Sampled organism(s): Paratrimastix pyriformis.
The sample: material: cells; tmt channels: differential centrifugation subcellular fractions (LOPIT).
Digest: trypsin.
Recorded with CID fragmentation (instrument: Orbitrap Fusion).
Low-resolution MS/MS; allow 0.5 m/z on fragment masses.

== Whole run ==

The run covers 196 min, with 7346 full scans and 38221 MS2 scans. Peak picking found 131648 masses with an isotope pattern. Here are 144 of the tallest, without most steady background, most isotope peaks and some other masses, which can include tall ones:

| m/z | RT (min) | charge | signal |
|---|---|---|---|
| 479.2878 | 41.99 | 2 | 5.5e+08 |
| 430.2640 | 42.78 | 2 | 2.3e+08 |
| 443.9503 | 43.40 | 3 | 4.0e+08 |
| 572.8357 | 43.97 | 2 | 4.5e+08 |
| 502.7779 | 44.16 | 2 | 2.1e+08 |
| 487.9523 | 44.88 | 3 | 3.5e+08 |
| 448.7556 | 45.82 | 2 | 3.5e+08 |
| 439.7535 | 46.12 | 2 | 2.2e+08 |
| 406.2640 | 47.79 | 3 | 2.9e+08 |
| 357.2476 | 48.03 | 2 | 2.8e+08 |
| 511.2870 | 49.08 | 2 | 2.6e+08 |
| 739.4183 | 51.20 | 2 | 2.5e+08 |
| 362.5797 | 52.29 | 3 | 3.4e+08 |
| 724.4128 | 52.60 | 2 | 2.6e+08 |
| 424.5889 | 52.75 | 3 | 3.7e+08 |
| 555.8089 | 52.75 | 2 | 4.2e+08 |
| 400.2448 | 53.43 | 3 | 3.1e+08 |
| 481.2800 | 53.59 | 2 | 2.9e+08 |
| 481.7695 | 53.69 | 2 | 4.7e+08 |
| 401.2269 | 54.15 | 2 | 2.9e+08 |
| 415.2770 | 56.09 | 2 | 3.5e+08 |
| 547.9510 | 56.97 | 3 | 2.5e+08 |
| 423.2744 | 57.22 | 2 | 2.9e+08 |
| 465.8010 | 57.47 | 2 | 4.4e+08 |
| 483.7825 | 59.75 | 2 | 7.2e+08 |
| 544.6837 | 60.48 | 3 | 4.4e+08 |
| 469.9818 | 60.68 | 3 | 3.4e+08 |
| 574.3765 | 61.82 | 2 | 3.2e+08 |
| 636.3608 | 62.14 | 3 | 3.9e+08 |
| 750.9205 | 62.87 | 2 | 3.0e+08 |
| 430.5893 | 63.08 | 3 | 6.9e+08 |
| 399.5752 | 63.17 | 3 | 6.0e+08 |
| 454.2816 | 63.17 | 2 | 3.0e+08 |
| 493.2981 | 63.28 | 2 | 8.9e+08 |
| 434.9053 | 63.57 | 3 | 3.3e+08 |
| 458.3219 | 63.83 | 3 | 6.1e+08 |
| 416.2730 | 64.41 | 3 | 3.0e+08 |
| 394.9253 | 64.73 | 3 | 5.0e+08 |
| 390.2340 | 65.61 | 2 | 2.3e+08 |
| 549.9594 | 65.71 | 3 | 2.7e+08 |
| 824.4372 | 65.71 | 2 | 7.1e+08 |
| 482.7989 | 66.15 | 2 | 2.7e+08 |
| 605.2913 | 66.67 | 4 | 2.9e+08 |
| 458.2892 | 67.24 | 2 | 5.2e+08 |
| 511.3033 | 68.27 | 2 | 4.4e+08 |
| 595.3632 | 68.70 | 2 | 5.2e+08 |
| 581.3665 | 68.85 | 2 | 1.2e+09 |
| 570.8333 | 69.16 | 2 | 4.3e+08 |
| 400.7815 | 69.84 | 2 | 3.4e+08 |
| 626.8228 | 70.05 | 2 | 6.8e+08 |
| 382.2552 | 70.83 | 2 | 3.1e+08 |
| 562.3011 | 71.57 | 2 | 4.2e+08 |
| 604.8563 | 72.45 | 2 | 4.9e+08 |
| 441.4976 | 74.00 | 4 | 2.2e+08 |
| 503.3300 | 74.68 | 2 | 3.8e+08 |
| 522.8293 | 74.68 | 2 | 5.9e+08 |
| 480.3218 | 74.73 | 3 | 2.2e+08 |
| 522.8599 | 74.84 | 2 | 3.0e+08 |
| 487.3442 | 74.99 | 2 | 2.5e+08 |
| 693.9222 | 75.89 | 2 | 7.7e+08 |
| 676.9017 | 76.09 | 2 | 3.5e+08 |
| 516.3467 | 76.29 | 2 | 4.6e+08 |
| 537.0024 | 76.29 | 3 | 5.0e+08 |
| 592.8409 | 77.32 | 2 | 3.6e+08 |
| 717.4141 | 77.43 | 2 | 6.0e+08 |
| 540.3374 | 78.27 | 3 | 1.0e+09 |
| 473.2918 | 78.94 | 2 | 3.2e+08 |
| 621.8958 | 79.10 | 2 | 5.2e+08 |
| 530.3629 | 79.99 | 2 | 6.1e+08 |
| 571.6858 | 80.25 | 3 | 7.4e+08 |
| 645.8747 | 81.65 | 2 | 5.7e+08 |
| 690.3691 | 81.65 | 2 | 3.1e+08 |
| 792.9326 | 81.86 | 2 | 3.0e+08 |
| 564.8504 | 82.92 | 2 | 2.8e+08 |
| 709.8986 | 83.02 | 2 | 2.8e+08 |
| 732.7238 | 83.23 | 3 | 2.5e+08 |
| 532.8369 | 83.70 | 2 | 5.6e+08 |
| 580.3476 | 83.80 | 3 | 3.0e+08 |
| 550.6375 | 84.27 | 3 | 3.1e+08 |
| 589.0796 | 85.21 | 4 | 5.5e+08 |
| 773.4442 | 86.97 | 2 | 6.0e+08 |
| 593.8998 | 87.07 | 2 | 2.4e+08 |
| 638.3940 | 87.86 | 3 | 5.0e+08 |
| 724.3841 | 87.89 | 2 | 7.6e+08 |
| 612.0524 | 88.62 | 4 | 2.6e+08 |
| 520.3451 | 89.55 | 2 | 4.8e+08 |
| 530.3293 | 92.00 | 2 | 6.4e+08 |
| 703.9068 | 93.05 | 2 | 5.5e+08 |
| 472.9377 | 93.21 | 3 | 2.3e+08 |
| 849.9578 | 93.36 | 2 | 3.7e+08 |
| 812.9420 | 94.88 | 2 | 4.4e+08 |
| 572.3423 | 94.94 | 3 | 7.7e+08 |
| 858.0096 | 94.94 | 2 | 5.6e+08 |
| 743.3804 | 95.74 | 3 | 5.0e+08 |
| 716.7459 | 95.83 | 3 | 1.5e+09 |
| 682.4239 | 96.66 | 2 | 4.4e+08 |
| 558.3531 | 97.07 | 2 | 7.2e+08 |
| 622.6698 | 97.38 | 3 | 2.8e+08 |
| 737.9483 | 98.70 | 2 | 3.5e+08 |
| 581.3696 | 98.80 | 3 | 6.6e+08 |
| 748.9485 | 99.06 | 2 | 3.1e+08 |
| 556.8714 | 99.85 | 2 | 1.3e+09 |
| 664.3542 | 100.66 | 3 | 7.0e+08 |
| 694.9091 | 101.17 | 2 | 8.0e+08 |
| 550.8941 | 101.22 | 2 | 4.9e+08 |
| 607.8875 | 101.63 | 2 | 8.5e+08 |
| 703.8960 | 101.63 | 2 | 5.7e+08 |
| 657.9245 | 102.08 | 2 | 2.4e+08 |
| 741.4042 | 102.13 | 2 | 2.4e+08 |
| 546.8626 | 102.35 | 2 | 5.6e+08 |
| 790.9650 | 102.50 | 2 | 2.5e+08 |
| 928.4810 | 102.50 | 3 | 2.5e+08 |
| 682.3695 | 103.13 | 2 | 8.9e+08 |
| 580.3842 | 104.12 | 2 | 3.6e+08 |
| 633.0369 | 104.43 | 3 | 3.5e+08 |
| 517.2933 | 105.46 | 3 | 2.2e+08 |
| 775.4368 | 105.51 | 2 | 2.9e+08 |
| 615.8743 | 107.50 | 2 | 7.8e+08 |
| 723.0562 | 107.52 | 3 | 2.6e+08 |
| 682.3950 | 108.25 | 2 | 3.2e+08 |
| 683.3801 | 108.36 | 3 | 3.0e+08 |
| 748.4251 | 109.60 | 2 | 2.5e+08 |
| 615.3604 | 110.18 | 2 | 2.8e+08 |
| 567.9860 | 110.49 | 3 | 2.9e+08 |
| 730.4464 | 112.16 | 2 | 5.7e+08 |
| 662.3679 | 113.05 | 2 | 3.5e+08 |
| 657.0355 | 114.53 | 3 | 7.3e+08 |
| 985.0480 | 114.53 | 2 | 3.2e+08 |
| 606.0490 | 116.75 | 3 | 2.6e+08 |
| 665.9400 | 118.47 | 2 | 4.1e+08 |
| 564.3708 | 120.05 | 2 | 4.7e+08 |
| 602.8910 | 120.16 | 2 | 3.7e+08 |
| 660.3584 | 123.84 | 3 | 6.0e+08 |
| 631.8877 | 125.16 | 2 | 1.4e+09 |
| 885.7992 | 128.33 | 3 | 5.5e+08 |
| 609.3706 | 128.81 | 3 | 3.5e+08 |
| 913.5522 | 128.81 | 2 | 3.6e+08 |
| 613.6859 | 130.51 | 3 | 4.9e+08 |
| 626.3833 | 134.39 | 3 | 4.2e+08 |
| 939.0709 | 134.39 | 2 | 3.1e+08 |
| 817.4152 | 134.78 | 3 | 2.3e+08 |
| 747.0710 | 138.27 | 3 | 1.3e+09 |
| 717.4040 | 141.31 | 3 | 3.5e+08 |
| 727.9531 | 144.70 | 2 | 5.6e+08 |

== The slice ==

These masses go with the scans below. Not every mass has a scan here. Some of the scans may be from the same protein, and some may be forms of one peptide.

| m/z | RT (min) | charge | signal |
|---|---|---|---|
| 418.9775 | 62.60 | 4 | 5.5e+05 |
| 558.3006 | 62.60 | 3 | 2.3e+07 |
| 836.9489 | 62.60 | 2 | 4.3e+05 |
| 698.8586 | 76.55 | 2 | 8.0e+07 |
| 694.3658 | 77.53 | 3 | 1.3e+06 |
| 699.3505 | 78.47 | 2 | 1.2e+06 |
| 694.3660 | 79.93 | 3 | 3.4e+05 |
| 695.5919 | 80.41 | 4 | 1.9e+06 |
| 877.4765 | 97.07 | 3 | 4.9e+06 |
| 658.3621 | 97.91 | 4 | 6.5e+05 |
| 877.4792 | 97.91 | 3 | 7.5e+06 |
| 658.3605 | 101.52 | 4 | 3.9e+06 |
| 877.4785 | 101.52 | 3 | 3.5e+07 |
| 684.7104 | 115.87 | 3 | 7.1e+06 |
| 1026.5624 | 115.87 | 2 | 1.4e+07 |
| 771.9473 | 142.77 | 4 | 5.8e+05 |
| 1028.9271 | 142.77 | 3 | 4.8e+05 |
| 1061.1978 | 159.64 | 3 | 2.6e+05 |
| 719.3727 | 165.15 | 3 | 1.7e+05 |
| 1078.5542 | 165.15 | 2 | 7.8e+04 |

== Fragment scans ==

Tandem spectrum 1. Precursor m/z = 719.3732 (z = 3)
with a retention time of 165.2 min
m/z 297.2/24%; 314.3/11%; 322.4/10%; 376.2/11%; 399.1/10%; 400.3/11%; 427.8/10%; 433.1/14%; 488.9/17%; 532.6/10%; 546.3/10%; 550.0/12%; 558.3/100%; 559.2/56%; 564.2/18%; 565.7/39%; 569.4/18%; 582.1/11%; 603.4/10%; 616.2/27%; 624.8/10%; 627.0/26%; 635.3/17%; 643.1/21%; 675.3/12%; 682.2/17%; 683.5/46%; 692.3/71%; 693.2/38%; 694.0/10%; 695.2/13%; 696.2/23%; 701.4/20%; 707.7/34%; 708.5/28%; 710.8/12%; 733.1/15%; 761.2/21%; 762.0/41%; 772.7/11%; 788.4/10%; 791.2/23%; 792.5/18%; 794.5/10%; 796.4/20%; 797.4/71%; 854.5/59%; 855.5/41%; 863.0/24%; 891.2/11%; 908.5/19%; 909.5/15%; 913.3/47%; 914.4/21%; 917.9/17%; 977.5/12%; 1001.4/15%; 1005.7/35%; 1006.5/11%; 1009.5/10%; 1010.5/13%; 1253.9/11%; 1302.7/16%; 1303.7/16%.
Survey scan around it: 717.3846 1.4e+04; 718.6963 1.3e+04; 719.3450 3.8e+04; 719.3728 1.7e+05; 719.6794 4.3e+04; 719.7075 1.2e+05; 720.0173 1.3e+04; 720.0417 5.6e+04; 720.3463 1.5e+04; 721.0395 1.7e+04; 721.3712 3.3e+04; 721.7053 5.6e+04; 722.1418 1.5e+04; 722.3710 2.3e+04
Best match: [TMT6plex]-TGGIPAQPWDIVGAMTQGQ (highly likely)
Annotation: [(558.3, "b4"), (692.3, "y7"), (854.5, "b7"), (913.3, "b16^2"), (683.5, "b11^2"), (855.5, "b7 M+1"), (693.2, "y7 M+1"), (1005.7, "b18^2"), (627.0, "b10^2"), (791.2, "y8"), (564.2, "y5"), (569.4, "b9^2"), (635.3, "y6"), (1303.7, "y12 M+1"), (1302.7, "y12"), (733.1, "b12^2"), (433.1, "y4")]

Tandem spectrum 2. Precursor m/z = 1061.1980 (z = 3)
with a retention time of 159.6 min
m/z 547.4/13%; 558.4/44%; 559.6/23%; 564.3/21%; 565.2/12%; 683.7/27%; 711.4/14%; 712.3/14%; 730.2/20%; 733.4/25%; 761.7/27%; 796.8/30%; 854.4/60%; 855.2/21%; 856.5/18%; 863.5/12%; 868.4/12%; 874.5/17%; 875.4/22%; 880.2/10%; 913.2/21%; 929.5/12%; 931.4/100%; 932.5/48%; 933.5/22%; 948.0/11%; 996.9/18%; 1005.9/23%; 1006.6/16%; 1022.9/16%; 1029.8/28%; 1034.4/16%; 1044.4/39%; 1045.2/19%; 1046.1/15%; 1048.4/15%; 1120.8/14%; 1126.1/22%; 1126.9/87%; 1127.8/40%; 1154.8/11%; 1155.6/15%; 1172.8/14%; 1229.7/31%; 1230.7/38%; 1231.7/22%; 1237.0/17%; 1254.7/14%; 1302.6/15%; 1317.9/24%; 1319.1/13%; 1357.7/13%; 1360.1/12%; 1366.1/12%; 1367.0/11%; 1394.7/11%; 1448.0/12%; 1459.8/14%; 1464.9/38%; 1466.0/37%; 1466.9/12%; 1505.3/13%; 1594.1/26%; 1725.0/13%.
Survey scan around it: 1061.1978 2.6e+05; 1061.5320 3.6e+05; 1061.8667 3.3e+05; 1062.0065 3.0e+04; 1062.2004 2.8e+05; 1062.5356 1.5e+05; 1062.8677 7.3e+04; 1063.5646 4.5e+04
Relative to scan 1, this peptide measures about 1025.47 Da heavier. The peaks in common include that scan's b4, b7, b16^2 and b18^2.
Best match: [TMT6plex]-TGGIPAQPWDIVGAMTQGQIGYM[Oxidation]FQNR (almost certain)
Annotation: [(931.4, "y7"), (854.4, "b7"), (932.5, "y7 M+1"), (558.4, "b4"), (1044.4, "y8"), (1464.9, "b12"), (1466.0, "b12 M+1"), (1229.7, "y10"), (796.8, "b14^2"), (761.7, "b13^2"), (1005.9, "b18^2"), (1126.1, "b20^2"), (913.2, "b16^2"), (564.3, "y4"), (855.2, "b7 M+1"), (1045.2, "y8 M+1"), (874.5, "y6"), (1022.9, "y18^2"), (1155.6, "y9-17 or y20-18^2"), (1172.8, "y9"), (711.4, "y5"), (1357.7, "y11"), (1154.8, "b21^2")]

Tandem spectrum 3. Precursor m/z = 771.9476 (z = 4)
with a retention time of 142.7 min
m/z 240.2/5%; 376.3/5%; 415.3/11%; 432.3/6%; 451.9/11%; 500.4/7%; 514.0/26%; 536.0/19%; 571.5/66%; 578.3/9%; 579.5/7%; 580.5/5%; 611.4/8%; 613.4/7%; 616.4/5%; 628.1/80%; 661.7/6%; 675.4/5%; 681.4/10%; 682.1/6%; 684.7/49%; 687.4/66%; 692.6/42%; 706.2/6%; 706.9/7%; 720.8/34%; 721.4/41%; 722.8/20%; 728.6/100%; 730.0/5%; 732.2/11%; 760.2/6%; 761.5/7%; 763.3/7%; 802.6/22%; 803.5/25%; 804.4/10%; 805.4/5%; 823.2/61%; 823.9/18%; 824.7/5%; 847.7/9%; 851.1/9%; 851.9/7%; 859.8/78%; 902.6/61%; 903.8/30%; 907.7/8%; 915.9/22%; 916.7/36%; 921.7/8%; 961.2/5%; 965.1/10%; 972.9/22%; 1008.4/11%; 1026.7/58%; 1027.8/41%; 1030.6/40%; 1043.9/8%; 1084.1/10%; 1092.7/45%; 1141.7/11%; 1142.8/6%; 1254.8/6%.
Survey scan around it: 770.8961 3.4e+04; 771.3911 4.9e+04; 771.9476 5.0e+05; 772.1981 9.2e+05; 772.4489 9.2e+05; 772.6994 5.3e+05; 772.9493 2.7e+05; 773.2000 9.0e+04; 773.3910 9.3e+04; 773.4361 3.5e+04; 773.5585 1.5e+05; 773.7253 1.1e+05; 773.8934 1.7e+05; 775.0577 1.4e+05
Best match: [TMT6plex]-MILTDVPAAIINYGK[TMT6plex]PNAQALGTVR (almost certain)
Annotation: [(728.6, "y19^3"), (859.8, "y14^2"), (571.5, "b9^2"), (823.2, "b13^2"), (902.6, "b6"), (1026.7, "y10"), (684.7, "b11^2"), (692.6, "y11^2"), (1027.8, "y10 M+1"), (721.4, "y12^2"), (1030.6, "b15^2"), (514.0, "y10^2"), (803.5, "b5"), (802.6, "y13^2"), (915.9, "y15^2"), (972.9, "y16^2"), (1008.4, "y17^2"), (415.3, "y4-17"), (1141.7, "b9 or y20^2"), (451.9, "b6^2"), (804.4, "b5 M+1"), (1043.9, "y18^2"), (611.4, "y15^3"), (1254.8, "b10"), (432.3, "y4"), (616.4, "y6")]

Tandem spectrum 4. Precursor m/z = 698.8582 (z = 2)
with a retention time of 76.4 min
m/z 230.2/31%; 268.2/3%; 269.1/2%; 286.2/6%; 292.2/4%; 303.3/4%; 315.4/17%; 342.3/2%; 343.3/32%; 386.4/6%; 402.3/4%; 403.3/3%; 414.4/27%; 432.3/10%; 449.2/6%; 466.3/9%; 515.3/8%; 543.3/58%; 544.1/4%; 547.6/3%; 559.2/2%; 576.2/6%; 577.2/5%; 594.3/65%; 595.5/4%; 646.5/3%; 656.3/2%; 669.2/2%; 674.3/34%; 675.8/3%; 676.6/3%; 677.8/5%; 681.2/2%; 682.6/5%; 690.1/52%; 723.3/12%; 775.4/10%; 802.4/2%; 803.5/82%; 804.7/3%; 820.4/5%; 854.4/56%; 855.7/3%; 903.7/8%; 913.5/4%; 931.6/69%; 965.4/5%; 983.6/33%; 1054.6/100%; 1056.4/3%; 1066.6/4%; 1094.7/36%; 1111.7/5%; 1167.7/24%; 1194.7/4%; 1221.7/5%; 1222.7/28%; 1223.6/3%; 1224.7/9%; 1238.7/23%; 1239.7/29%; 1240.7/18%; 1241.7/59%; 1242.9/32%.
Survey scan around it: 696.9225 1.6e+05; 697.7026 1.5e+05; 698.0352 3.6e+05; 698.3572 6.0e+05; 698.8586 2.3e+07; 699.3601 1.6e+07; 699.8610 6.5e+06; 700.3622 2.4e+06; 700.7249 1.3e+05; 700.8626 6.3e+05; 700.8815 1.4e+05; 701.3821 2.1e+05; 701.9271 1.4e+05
Best match: [TMT6plex]-LAEMEQYQR (almost certain)
Annotation: [(1054.6, "y8"), (803.5, "b5"), (931.6, "b6"), (594.3, "y4"), (543.3, "b3"), (854.4, "y6"), (690.1, "parent-18^2"), (1094.7, "b7"), (674.3, "b4"), (983.6, "y7"), (343.3, "b1"), (1222.7, "b8"), (414.4, "b2"), (315.4, "a1"), (723.3, "y5"), (775.4, "a5"), (466.3, "y3"), (515.3, "a3"), (286.2, "y2-17"), (386.4, "a2"), (449.2, "y3-17"), (965.4, "y7-18"), (544.1, "b3 M+1"), (1066.6, "a7"), (595.5, "y4 M+1"), (1194.7, "a8"), (303.3, "y2"), (913.5, "b6-18"), (646.5, "a4"), (1223.6, "b8 M+1"), (656.3, "b4-18")]

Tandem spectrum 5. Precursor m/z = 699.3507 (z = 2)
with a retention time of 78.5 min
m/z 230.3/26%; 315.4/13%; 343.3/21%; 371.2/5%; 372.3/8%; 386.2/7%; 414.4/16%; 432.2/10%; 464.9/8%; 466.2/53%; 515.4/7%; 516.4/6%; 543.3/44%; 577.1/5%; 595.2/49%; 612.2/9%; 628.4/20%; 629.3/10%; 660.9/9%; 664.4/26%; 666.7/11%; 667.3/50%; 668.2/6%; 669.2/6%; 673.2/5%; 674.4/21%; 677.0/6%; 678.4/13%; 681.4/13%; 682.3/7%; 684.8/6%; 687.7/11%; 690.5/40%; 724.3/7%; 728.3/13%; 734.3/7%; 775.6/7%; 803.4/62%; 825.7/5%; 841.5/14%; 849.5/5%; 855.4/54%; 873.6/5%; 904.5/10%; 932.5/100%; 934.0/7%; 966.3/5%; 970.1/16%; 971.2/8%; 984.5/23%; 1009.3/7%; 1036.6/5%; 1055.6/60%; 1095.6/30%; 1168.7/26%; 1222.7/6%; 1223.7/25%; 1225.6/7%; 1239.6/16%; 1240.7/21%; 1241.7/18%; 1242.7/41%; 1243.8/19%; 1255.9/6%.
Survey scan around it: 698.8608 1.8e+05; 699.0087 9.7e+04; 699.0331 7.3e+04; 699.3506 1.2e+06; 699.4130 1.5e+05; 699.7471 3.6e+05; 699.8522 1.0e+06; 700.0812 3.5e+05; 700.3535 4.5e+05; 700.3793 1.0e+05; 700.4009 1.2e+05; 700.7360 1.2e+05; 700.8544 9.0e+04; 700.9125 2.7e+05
Relative to scan 4, the neutral mass is about 0.98 Da heavier. The peaks in common include that scan's b1, b2, b3, b4, b5 and y3.
Best match: [TMT6plex]-LAEMEQ[Deamidated]YQR (almost certain)
Annotation: [(932.5, "b6"), (803.4, "b5"), (1055.6, "y8"), (855.4, "y6"), (466.2, "y3"), (595.2, "y4"), (543.3, "b3"), (690.5, "parent-18^2"), (1095.6, "b7"), (1223.7, "b8"), (984.5, "y7"), (343.3, "b1"), (674.4, "b4"), (414.4, "b2"), (315.4, "a1"), (904.5, "a6"), (386.2, "a2"), (724.3, "y5"), (515.4, "a3"), (966.3, "y7-18")]

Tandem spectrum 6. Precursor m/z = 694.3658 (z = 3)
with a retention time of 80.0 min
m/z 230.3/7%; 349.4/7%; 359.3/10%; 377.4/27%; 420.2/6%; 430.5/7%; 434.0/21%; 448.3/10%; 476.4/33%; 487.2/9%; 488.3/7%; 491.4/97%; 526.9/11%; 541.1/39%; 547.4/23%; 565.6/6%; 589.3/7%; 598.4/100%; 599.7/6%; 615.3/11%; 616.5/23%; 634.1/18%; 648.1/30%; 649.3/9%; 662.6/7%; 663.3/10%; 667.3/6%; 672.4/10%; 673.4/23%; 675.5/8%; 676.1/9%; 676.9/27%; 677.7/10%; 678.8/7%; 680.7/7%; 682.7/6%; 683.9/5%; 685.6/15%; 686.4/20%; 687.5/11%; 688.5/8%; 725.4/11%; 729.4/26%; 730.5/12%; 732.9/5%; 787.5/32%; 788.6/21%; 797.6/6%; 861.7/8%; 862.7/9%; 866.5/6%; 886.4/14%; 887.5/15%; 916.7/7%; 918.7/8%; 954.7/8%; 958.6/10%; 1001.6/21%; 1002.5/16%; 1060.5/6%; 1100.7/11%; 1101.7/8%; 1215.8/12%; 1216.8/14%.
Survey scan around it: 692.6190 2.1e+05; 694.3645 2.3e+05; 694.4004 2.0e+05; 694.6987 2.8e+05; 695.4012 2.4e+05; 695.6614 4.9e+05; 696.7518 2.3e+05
Best match: [TMT6plex]-EEQIHN[Deamidated]VDVTAQQIAR (almost certain)
Annotation: [(598.4, "b8^2"), (491.4, "b6^2"), (541.1, "b7^2"), (787.5, "y7"), (648.1, "b9^2"), (676.9, "y12^2"), (729.4, "b4"), (616.5, "b3"), (1001.6, "y9"), (434.0, "b5^2"), (788.6, "y7 M+1"), (686.4, "y6"), (1002.5, "y9 M+1"), (730.5, "b4 M+1"), (1215.8, "y11"), (615.3, "y5"), (1100.7, "y10"), (687.5, "y6 M+1"), (359.3, "y3 or b1"), (487.2, "y4"), (1101.7, "y10 M+1"), (918.7, "b14^2"), (488.3, "b2"), (589.3, "b8-18^2"), (797.6, "y14^2"), (866.5, "b5")]

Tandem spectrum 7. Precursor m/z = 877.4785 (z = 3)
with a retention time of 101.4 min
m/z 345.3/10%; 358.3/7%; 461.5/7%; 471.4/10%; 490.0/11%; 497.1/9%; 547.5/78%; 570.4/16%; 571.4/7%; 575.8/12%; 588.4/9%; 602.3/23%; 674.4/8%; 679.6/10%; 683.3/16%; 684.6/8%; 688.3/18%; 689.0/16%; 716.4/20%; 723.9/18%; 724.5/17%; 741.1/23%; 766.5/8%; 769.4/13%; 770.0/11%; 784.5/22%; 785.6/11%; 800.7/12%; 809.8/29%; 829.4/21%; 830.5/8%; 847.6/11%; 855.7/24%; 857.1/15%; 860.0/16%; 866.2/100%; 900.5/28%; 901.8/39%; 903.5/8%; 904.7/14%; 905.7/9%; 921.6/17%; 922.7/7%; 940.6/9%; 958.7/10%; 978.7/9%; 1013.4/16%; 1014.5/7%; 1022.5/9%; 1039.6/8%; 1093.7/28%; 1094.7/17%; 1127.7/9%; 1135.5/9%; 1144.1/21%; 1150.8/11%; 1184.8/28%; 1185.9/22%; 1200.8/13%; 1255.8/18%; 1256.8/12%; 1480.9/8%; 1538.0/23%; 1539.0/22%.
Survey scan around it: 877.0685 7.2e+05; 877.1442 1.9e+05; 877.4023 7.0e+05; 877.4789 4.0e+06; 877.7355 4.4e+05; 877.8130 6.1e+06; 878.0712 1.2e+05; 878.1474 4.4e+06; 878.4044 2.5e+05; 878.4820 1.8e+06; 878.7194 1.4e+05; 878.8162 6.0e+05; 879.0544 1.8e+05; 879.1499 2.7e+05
Best match: [TMT6plex]-QIVLTHGN[Deamidated]GPQAGNLALQQDLGR (almost certain)
Annotation: [(866.2, "b15^2"), (547.5, "b8^2"), (901.8, "b16^2"), (809.8, "b14^2"), (900.5, "y8"), (1093.7, "b8"), (1184.8, "y11"), (855.7, "y17^2"), (1538.0, "y15"), (741.1, "y14^2"), (1539.0, "y15 M+1"), (1185.9, "y11 M+1"), (784.5, "b5"), (829.4, "y7"), (716.4, "y6"), (723.9, "b12^2"), (688.3, "b11^2"), (1255.8, "y12"), (921.6, "b6"), (1094.7, "b8 M+1"), (1013.4, "y9 or b18-18^2"), (683.3, "b4 or y13-18^2"), (570.4, "b3"), (857.1, "b15-18^2"), (769.4, "y15^2"), (1256.8, "y12 M+1"), (575.8, "b9^2"), (490.0, "b7^2"), (785.6, "b5 M+1"), (1150.8, "b9"), (679.6, "b11-18^2"), (345.3, "y3"), (471.4, "b2"), (978.7, "b7"), (1127.7, "y10"), (588.4, "y5"), (830.5, "y7 M+1"), (903.5, "b6-18"), (1480.9, "y14"), (766.5, "b5-18"), (461.5, "b6^2"), (358.3, "b1"), (922.7, "b6 M+1")]

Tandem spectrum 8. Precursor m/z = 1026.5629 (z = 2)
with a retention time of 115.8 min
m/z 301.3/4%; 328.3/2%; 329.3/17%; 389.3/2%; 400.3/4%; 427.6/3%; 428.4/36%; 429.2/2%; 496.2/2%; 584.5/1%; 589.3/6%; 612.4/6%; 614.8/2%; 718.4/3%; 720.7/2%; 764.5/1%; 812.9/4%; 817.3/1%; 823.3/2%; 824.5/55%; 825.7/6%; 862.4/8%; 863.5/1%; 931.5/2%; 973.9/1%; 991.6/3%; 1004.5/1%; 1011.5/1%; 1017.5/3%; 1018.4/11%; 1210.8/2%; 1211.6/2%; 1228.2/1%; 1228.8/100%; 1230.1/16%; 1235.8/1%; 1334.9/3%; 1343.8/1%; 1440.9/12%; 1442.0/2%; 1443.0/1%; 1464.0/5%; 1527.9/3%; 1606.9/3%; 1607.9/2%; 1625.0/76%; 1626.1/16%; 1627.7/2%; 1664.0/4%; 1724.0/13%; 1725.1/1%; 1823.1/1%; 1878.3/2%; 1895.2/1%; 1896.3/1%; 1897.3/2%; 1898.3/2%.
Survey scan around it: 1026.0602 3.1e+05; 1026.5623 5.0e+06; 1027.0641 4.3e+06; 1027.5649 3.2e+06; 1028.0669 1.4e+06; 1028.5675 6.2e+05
Best match: [TMT6plex]-VVPSPDPISNVEAETIR (almost certain)
Annotation: [(1228.8, "y11"), (1625.0, "y15"), (824.5, "b6"), (428.4, "b2"), (329.3, "b1"), (1626.1, "y15 M+1"), (1724.0, "y16"), (1440.9, "y13"), (862.4, "y16^2"), (589.3, "y5"), (612.4, "b4"), (1464.0, "b12"), (812.9, "y15^2"), (301.3, "a1"), (400.3, "a2"), (1664.0, "b14"), (1527.9, "y14"), (718.4, "y6"), (1334.9, "b11"), (1606.9, "y15-18"), (614.8, "y11^2"), (1442.0, "y13 M+1"), (429.2, "b2 M+1"), (1725.1, "y16 M+1"), (1235.8, "b10")]

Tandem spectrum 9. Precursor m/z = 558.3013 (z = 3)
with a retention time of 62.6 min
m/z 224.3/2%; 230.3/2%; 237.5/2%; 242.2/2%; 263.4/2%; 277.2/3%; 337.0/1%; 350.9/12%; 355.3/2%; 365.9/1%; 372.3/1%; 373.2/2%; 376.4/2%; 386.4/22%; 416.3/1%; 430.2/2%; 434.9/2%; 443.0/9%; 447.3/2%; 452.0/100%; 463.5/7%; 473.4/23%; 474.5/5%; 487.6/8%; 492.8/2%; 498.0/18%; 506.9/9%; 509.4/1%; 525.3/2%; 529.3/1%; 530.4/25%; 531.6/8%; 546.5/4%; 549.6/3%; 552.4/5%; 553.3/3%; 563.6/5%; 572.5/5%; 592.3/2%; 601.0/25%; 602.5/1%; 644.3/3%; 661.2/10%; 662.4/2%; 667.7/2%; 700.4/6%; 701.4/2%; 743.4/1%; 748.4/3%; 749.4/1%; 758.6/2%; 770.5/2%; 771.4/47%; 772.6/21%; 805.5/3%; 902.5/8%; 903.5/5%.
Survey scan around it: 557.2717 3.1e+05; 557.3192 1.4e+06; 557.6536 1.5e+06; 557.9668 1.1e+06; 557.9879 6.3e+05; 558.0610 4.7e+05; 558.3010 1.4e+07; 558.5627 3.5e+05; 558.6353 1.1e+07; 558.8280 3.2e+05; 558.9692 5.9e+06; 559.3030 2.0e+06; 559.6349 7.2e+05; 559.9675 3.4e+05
Best match: [TMT6plex]-EGHFAPGSMGPK[TMT6plex] (almost certain)
Annotation: [(452.0, "y7^2"), (771.4, "b5"), (530.4, "y3"), (601.0, "b10^2"), (473.4, "y2"), (386.4, "b5^2"), (498.0, "b8-18^2"), (350.9, "b4^2"), (506.9, "b8^2"), (531.6, "y3 M+1"), (902.5, "y7"), (487.6, "y8^2"), (463.5, "b7^2"), (700.4, "b4"), (572.5, "b9^2"), (474.5, "y2 M+1"), (903.5, "y7 M+1"), (748.4, "y5"), (805.5, "y6"), (644.3, "y4-17"), (277.2, "b3^2"), (376.4, "y1"), (701.4, "b4 M+1"), (749.4, "y5 M+1")]

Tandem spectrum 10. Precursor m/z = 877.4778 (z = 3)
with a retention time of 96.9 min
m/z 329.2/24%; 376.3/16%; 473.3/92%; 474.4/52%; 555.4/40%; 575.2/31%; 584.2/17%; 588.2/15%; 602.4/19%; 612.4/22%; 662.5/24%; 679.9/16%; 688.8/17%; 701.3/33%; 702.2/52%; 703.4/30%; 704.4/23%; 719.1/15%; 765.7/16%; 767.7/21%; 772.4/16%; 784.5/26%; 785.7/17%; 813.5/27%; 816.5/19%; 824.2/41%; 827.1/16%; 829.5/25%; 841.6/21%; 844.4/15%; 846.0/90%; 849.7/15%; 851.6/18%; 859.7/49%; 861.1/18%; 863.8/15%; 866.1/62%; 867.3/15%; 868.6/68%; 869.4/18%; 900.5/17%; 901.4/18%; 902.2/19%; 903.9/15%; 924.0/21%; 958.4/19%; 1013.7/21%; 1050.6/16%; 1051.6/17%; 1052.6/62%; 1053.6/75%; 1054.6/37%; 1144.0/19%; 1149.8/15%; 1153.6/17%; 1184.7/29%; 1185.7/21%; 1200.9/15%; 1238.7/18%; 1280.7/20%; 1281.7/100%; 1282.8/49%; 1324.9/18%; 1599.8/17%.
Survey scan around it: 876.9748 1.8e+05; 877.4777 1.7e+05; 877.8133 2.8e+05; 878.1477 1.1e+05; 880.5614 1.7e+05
Best match: [TMT6plex]-QIVLTHGNGPQ[Deamidated]AGNLALQQDLGR (about even); [TMT6plex]-QIVLTHGN[Deamidated]GPQAGNLALQQDLGR (less likely); [TMT6plex]-QIVLTHGNGPQAGN[Deamidated]LALQQDLGR (less likely)
Annotation (top candidate): [(866.1, "b15^2"), (575.2, "b9^2"), (1184.7, "y11"), (784.5, "b5"), (829.5, "y7"), (924.0, "y18^2"), (1013.7, "y9"), (1185.7, "y11 M+1"), (958.4, "b17^2"), (1144.0, "b20^2"), (1238.7, "y12-17"), (901.4, "b16^2"), (1599.8, "b14-18"), (785.7, "b5 M+1"), (688.8, "b11^2"), (900.5, "y8"), (827.1, "y16^2"), (588.2, "y5"), (1149.8, "b9")]

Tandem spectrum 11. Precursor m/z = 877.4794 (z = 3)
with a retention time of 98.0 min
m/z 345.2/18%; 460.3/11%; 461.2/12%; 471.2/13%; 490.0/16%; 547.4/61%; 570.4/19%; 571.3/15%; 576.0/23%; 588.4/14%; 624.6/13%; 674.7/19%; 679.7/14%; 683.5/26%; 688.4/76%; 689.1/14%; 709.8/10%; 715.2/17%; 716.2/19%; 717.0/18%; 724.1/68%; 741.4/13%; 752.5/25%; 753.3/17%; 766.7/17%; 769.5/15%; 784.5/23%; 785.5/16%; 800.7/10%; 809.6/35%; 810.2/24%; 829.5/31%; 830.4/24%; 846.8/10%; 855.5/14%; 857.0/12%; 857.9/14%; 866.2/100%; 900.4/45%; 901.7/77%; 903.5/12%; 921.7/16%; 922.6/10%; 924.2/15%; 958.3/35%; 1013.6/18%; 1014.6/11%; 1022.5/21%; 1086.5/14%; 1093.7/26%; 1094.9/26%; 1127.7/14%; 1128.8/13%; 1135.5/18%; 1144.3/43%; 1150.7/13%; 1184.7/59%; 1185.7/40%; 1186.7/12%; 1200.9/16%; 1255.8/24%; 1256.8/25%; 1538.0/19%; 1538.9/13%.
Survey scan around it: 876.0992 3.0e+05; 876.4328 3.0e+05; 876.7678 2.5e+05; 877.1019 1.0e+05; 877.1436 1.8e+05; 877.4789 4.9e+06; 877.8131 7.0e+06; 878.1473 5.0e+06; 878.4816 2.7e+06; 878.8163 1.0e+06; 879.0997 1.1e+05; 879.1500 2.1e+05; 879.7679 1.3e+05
The same precursor as scan 7, but 3 min earlier. Recurring here: that scan's y3, y5, y7, y8, y10, y11, y15^2 and y17^2.
Best match: [TMT6plex]-QIVLTHGN[Deamidated]GPQAGNLALQQDLGR (almost certain)
Annotation: [(866.2, "b15^2"), (901.7, "b16^2"), (688.4, "b11^2"), (724.1, "b12^2"), (547.4, "b8^2"), (1184.7, "y11"), (900.4, "y8"), (1185.7, "y11 M+1"), (809.6, "b14^2"), (958.3, "b17^2"), (829.5, "y7"), (1093.7, "b8"), (683.5, "b4"), (752.5, "b13^2"), (784.5, "b5"), (576.0, "b9^2"), (570.4, "b3"), (1013.6, "y9"), (345.2, "y3"), (490.0, "b7^2"), (921.7, "b6"), (769.5, "y15^2"), (924.2, "y18^2"), (588.4, "y5"), (855.5, "y17^2"), (1127.7, "y10"), (1150.7, "b9"), (624.6, "b10^2"), (903.5, "b6-18"), (857.0, "b15-18^2"), (460.3, "y4"), (1014.6, "y9 M+1"), (800.7, "b14-18^2"), (922.6, "b6 M+1")]

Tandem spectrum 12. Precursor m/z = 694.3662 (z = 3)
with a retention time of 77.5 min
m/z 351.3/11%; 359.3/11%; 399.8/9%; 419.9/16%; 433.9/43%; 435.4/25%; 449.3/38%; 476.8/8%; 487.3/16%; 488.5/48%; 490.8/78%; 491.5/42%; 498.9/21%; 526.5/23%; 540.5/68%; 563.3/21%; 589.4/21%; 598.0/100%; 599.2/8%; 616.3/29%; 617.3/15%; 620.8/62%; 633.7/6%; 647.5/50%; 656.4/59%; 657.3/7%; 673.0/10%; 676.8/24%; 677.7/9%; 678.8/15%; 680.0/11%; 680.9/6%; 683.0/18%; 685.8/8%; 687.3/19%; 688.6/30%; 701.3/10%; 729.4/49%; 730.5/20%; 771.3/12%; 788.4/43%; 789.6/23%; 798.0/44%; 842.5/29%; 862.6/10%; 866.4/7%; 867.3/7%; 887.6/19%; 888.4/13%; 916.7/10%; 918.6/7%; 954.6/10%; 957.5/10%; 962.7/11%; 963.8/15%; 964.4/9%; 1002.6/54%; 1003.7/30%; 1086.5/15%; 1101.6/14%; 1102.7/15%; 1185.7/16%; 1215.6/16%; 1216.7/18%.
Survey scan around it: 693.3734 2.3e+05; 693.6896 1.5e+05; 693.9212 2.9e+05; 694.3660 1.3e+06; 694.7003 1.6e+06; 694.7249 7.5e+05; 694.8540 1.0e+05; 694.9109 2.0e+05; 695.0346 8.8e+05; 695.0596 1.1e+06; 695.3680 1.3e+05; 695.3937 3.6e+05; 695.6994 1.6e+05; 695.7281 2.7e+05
Same precursor as scan 6, but 2 min earlier. A modification may sit on another residue here, which would move the fragments between the two sites. The peaks in common include scan 6's b4, b5, b5^2, b8^2, b14^2, y4, y11 and y12^2.
Best match: [TMT6plex]-EEQIHNVDVTAQ[Deamidated]QIAR (highly likely)
Annotation: [(598.0, "b8^2"), (490.8, "b6^2"), (540.5, "b7^2"), (1002.6, "y9"), (647.5, "b9^2"), (729.4, "b4"), (433.9, "b5^2"), (788.4, "y7"), (688.6, "parent-18^3"), (1003.7, "y9 M+1"), (616.3, "y5 or b3"), (435.4, "y8-18^2"), (676.8, "y12^2"), (730.5, "b4 M+1"), (687.3, "y6"), (887.6, "y8"), (487.3, "y4"), (1215.6, "y11"), (1101.6, "y10"), (888.4, "y8 M+1"), (359.3, "y3"), (866.4, "b5"), (918.6, "b14^2")]

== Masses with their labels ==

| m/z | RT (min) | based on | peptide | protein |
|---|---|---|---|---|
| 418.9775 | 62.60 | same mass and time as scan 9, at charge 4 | [TMT6plex]-EGHFAPGSMGPK[TMT6plex] | Carbamate kinase (A0ABQ8UFR7) |
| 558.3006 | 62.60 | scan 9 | [TMT6plex]-EGHFAPGSMGPK[TMT6plex] | Carbamate kinase (A0ABQ8UFR7) |
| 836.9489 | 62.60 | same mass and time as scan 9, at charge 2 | [TMT6plex]-EGHFAPGSMGPK[TMT6plex] | Carbamate kinase (A0ABQ8UFR7) |
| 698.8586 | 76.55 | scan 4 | [TMT6plex]-LAEMEQYQR | Carbamate kinase (A0ABQ8UFR7) |
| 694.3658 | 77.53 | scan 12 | [TMT6plex]-EEQIHNVDVTAQ[Deamidated]QIAR | Carbamate kinase (A0ABQ8UFR7) |
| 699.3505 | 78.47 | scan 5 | [TMT6plex]-LAEMEQ[Deamidated]YQR | Carbamate kinase (A0ABQ8UFR7) |
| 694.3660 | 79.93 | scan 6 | [TMT6plex]-EEQIHN[Deamidated]VDVTAQQIAR | Carbamate kinase (A0ABQ8UFR7) |
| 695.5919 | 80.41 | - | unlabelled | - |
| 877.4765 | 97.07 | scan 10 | [TMT6plex]-QIVLTHGNGPQ[Deamidated]AGNLALQQDLGR (only a guess) | Carbamate kinase (A0ABQ8UFR7), if the peptide is right |
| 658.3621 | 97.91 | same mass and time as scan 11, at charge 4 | [TMT6plex]-QIVLTHGN[Deamidated]GPQAGNLALQQDLGR | Carbamate kinase (A0ABQ8UFR7) |
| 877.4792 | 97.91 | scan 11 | [TMT6plex]-QIVLTHGN[Deamidated]GPQAGNLALQQDLGR | Carbamate kinase (A0ABQ8UFR7) |
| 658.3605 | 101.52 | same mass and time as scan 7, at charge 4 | [TMT6plex]-QIVLTHGN[Deamidated]GPQAGNLALQQDLGR | Carbamate kinase (A0ABQ8UFR7) |
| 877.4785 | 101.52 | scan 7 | [TMT6plex]-QIVLTHGN[Deamidated]GPQAGNLALQQDLGR | Carbamate kinase (A0ABQ8UFR7) |
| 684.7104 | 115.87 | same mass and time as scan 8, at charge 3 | [TMT6plex]-VVPSPDPISNVEAETIR | Carbamate kinase (A0ABQ8UFR7) |
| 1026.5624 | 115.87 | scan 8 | [TMT6plex]-VVPSPDPISNVEAETIR | Carbamate kinase (A0ABQ8UFR7) |
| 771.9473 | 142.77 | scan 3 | [TMT6plex]-MILTDVPAAIINYGK[TMT6plex]PNAQALGTVR | Carbamate kinase (A0ABQ8UFR7) |
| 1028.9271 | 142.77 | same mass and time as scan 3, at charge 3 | [TMT6plex]-MILTDVPAAIINYGK[TMT6plex]PNAQALGTVR | Carbamate kinase (A0ABQ8UFR7) |
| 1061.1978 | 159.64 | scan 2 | [TMT6plex]-TGGIPAQPWDIVGAMTQGQIGYM[Oxidation]FQNR | Carbamate kinase (A0ABQ8UFR7) |
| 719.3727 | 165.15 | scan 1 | [TMT6plex]-TGGIPAQPWDIVGAMTQGQ | Carbamate kinase (A0ABQ8UFR7) |
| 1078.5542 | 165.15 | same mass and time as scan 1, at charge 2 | [TMT6plex]-TGGIPAQPWDIVGAMTQGQ | Carbamate kinase (A0ABQ8UFR7) |

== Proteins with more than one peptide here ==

- Scans 1, 2, 3, 4, 5, 6, 7, 8, 9, 11 and 12: 8 peptides of Carbamate kinase (PAPYR_6208, A0ABQ8UFR7). These scans cover residues 22-37, 46-95, 168-184 and 237-282 of its 319 residues. Scan 10 may belong here too.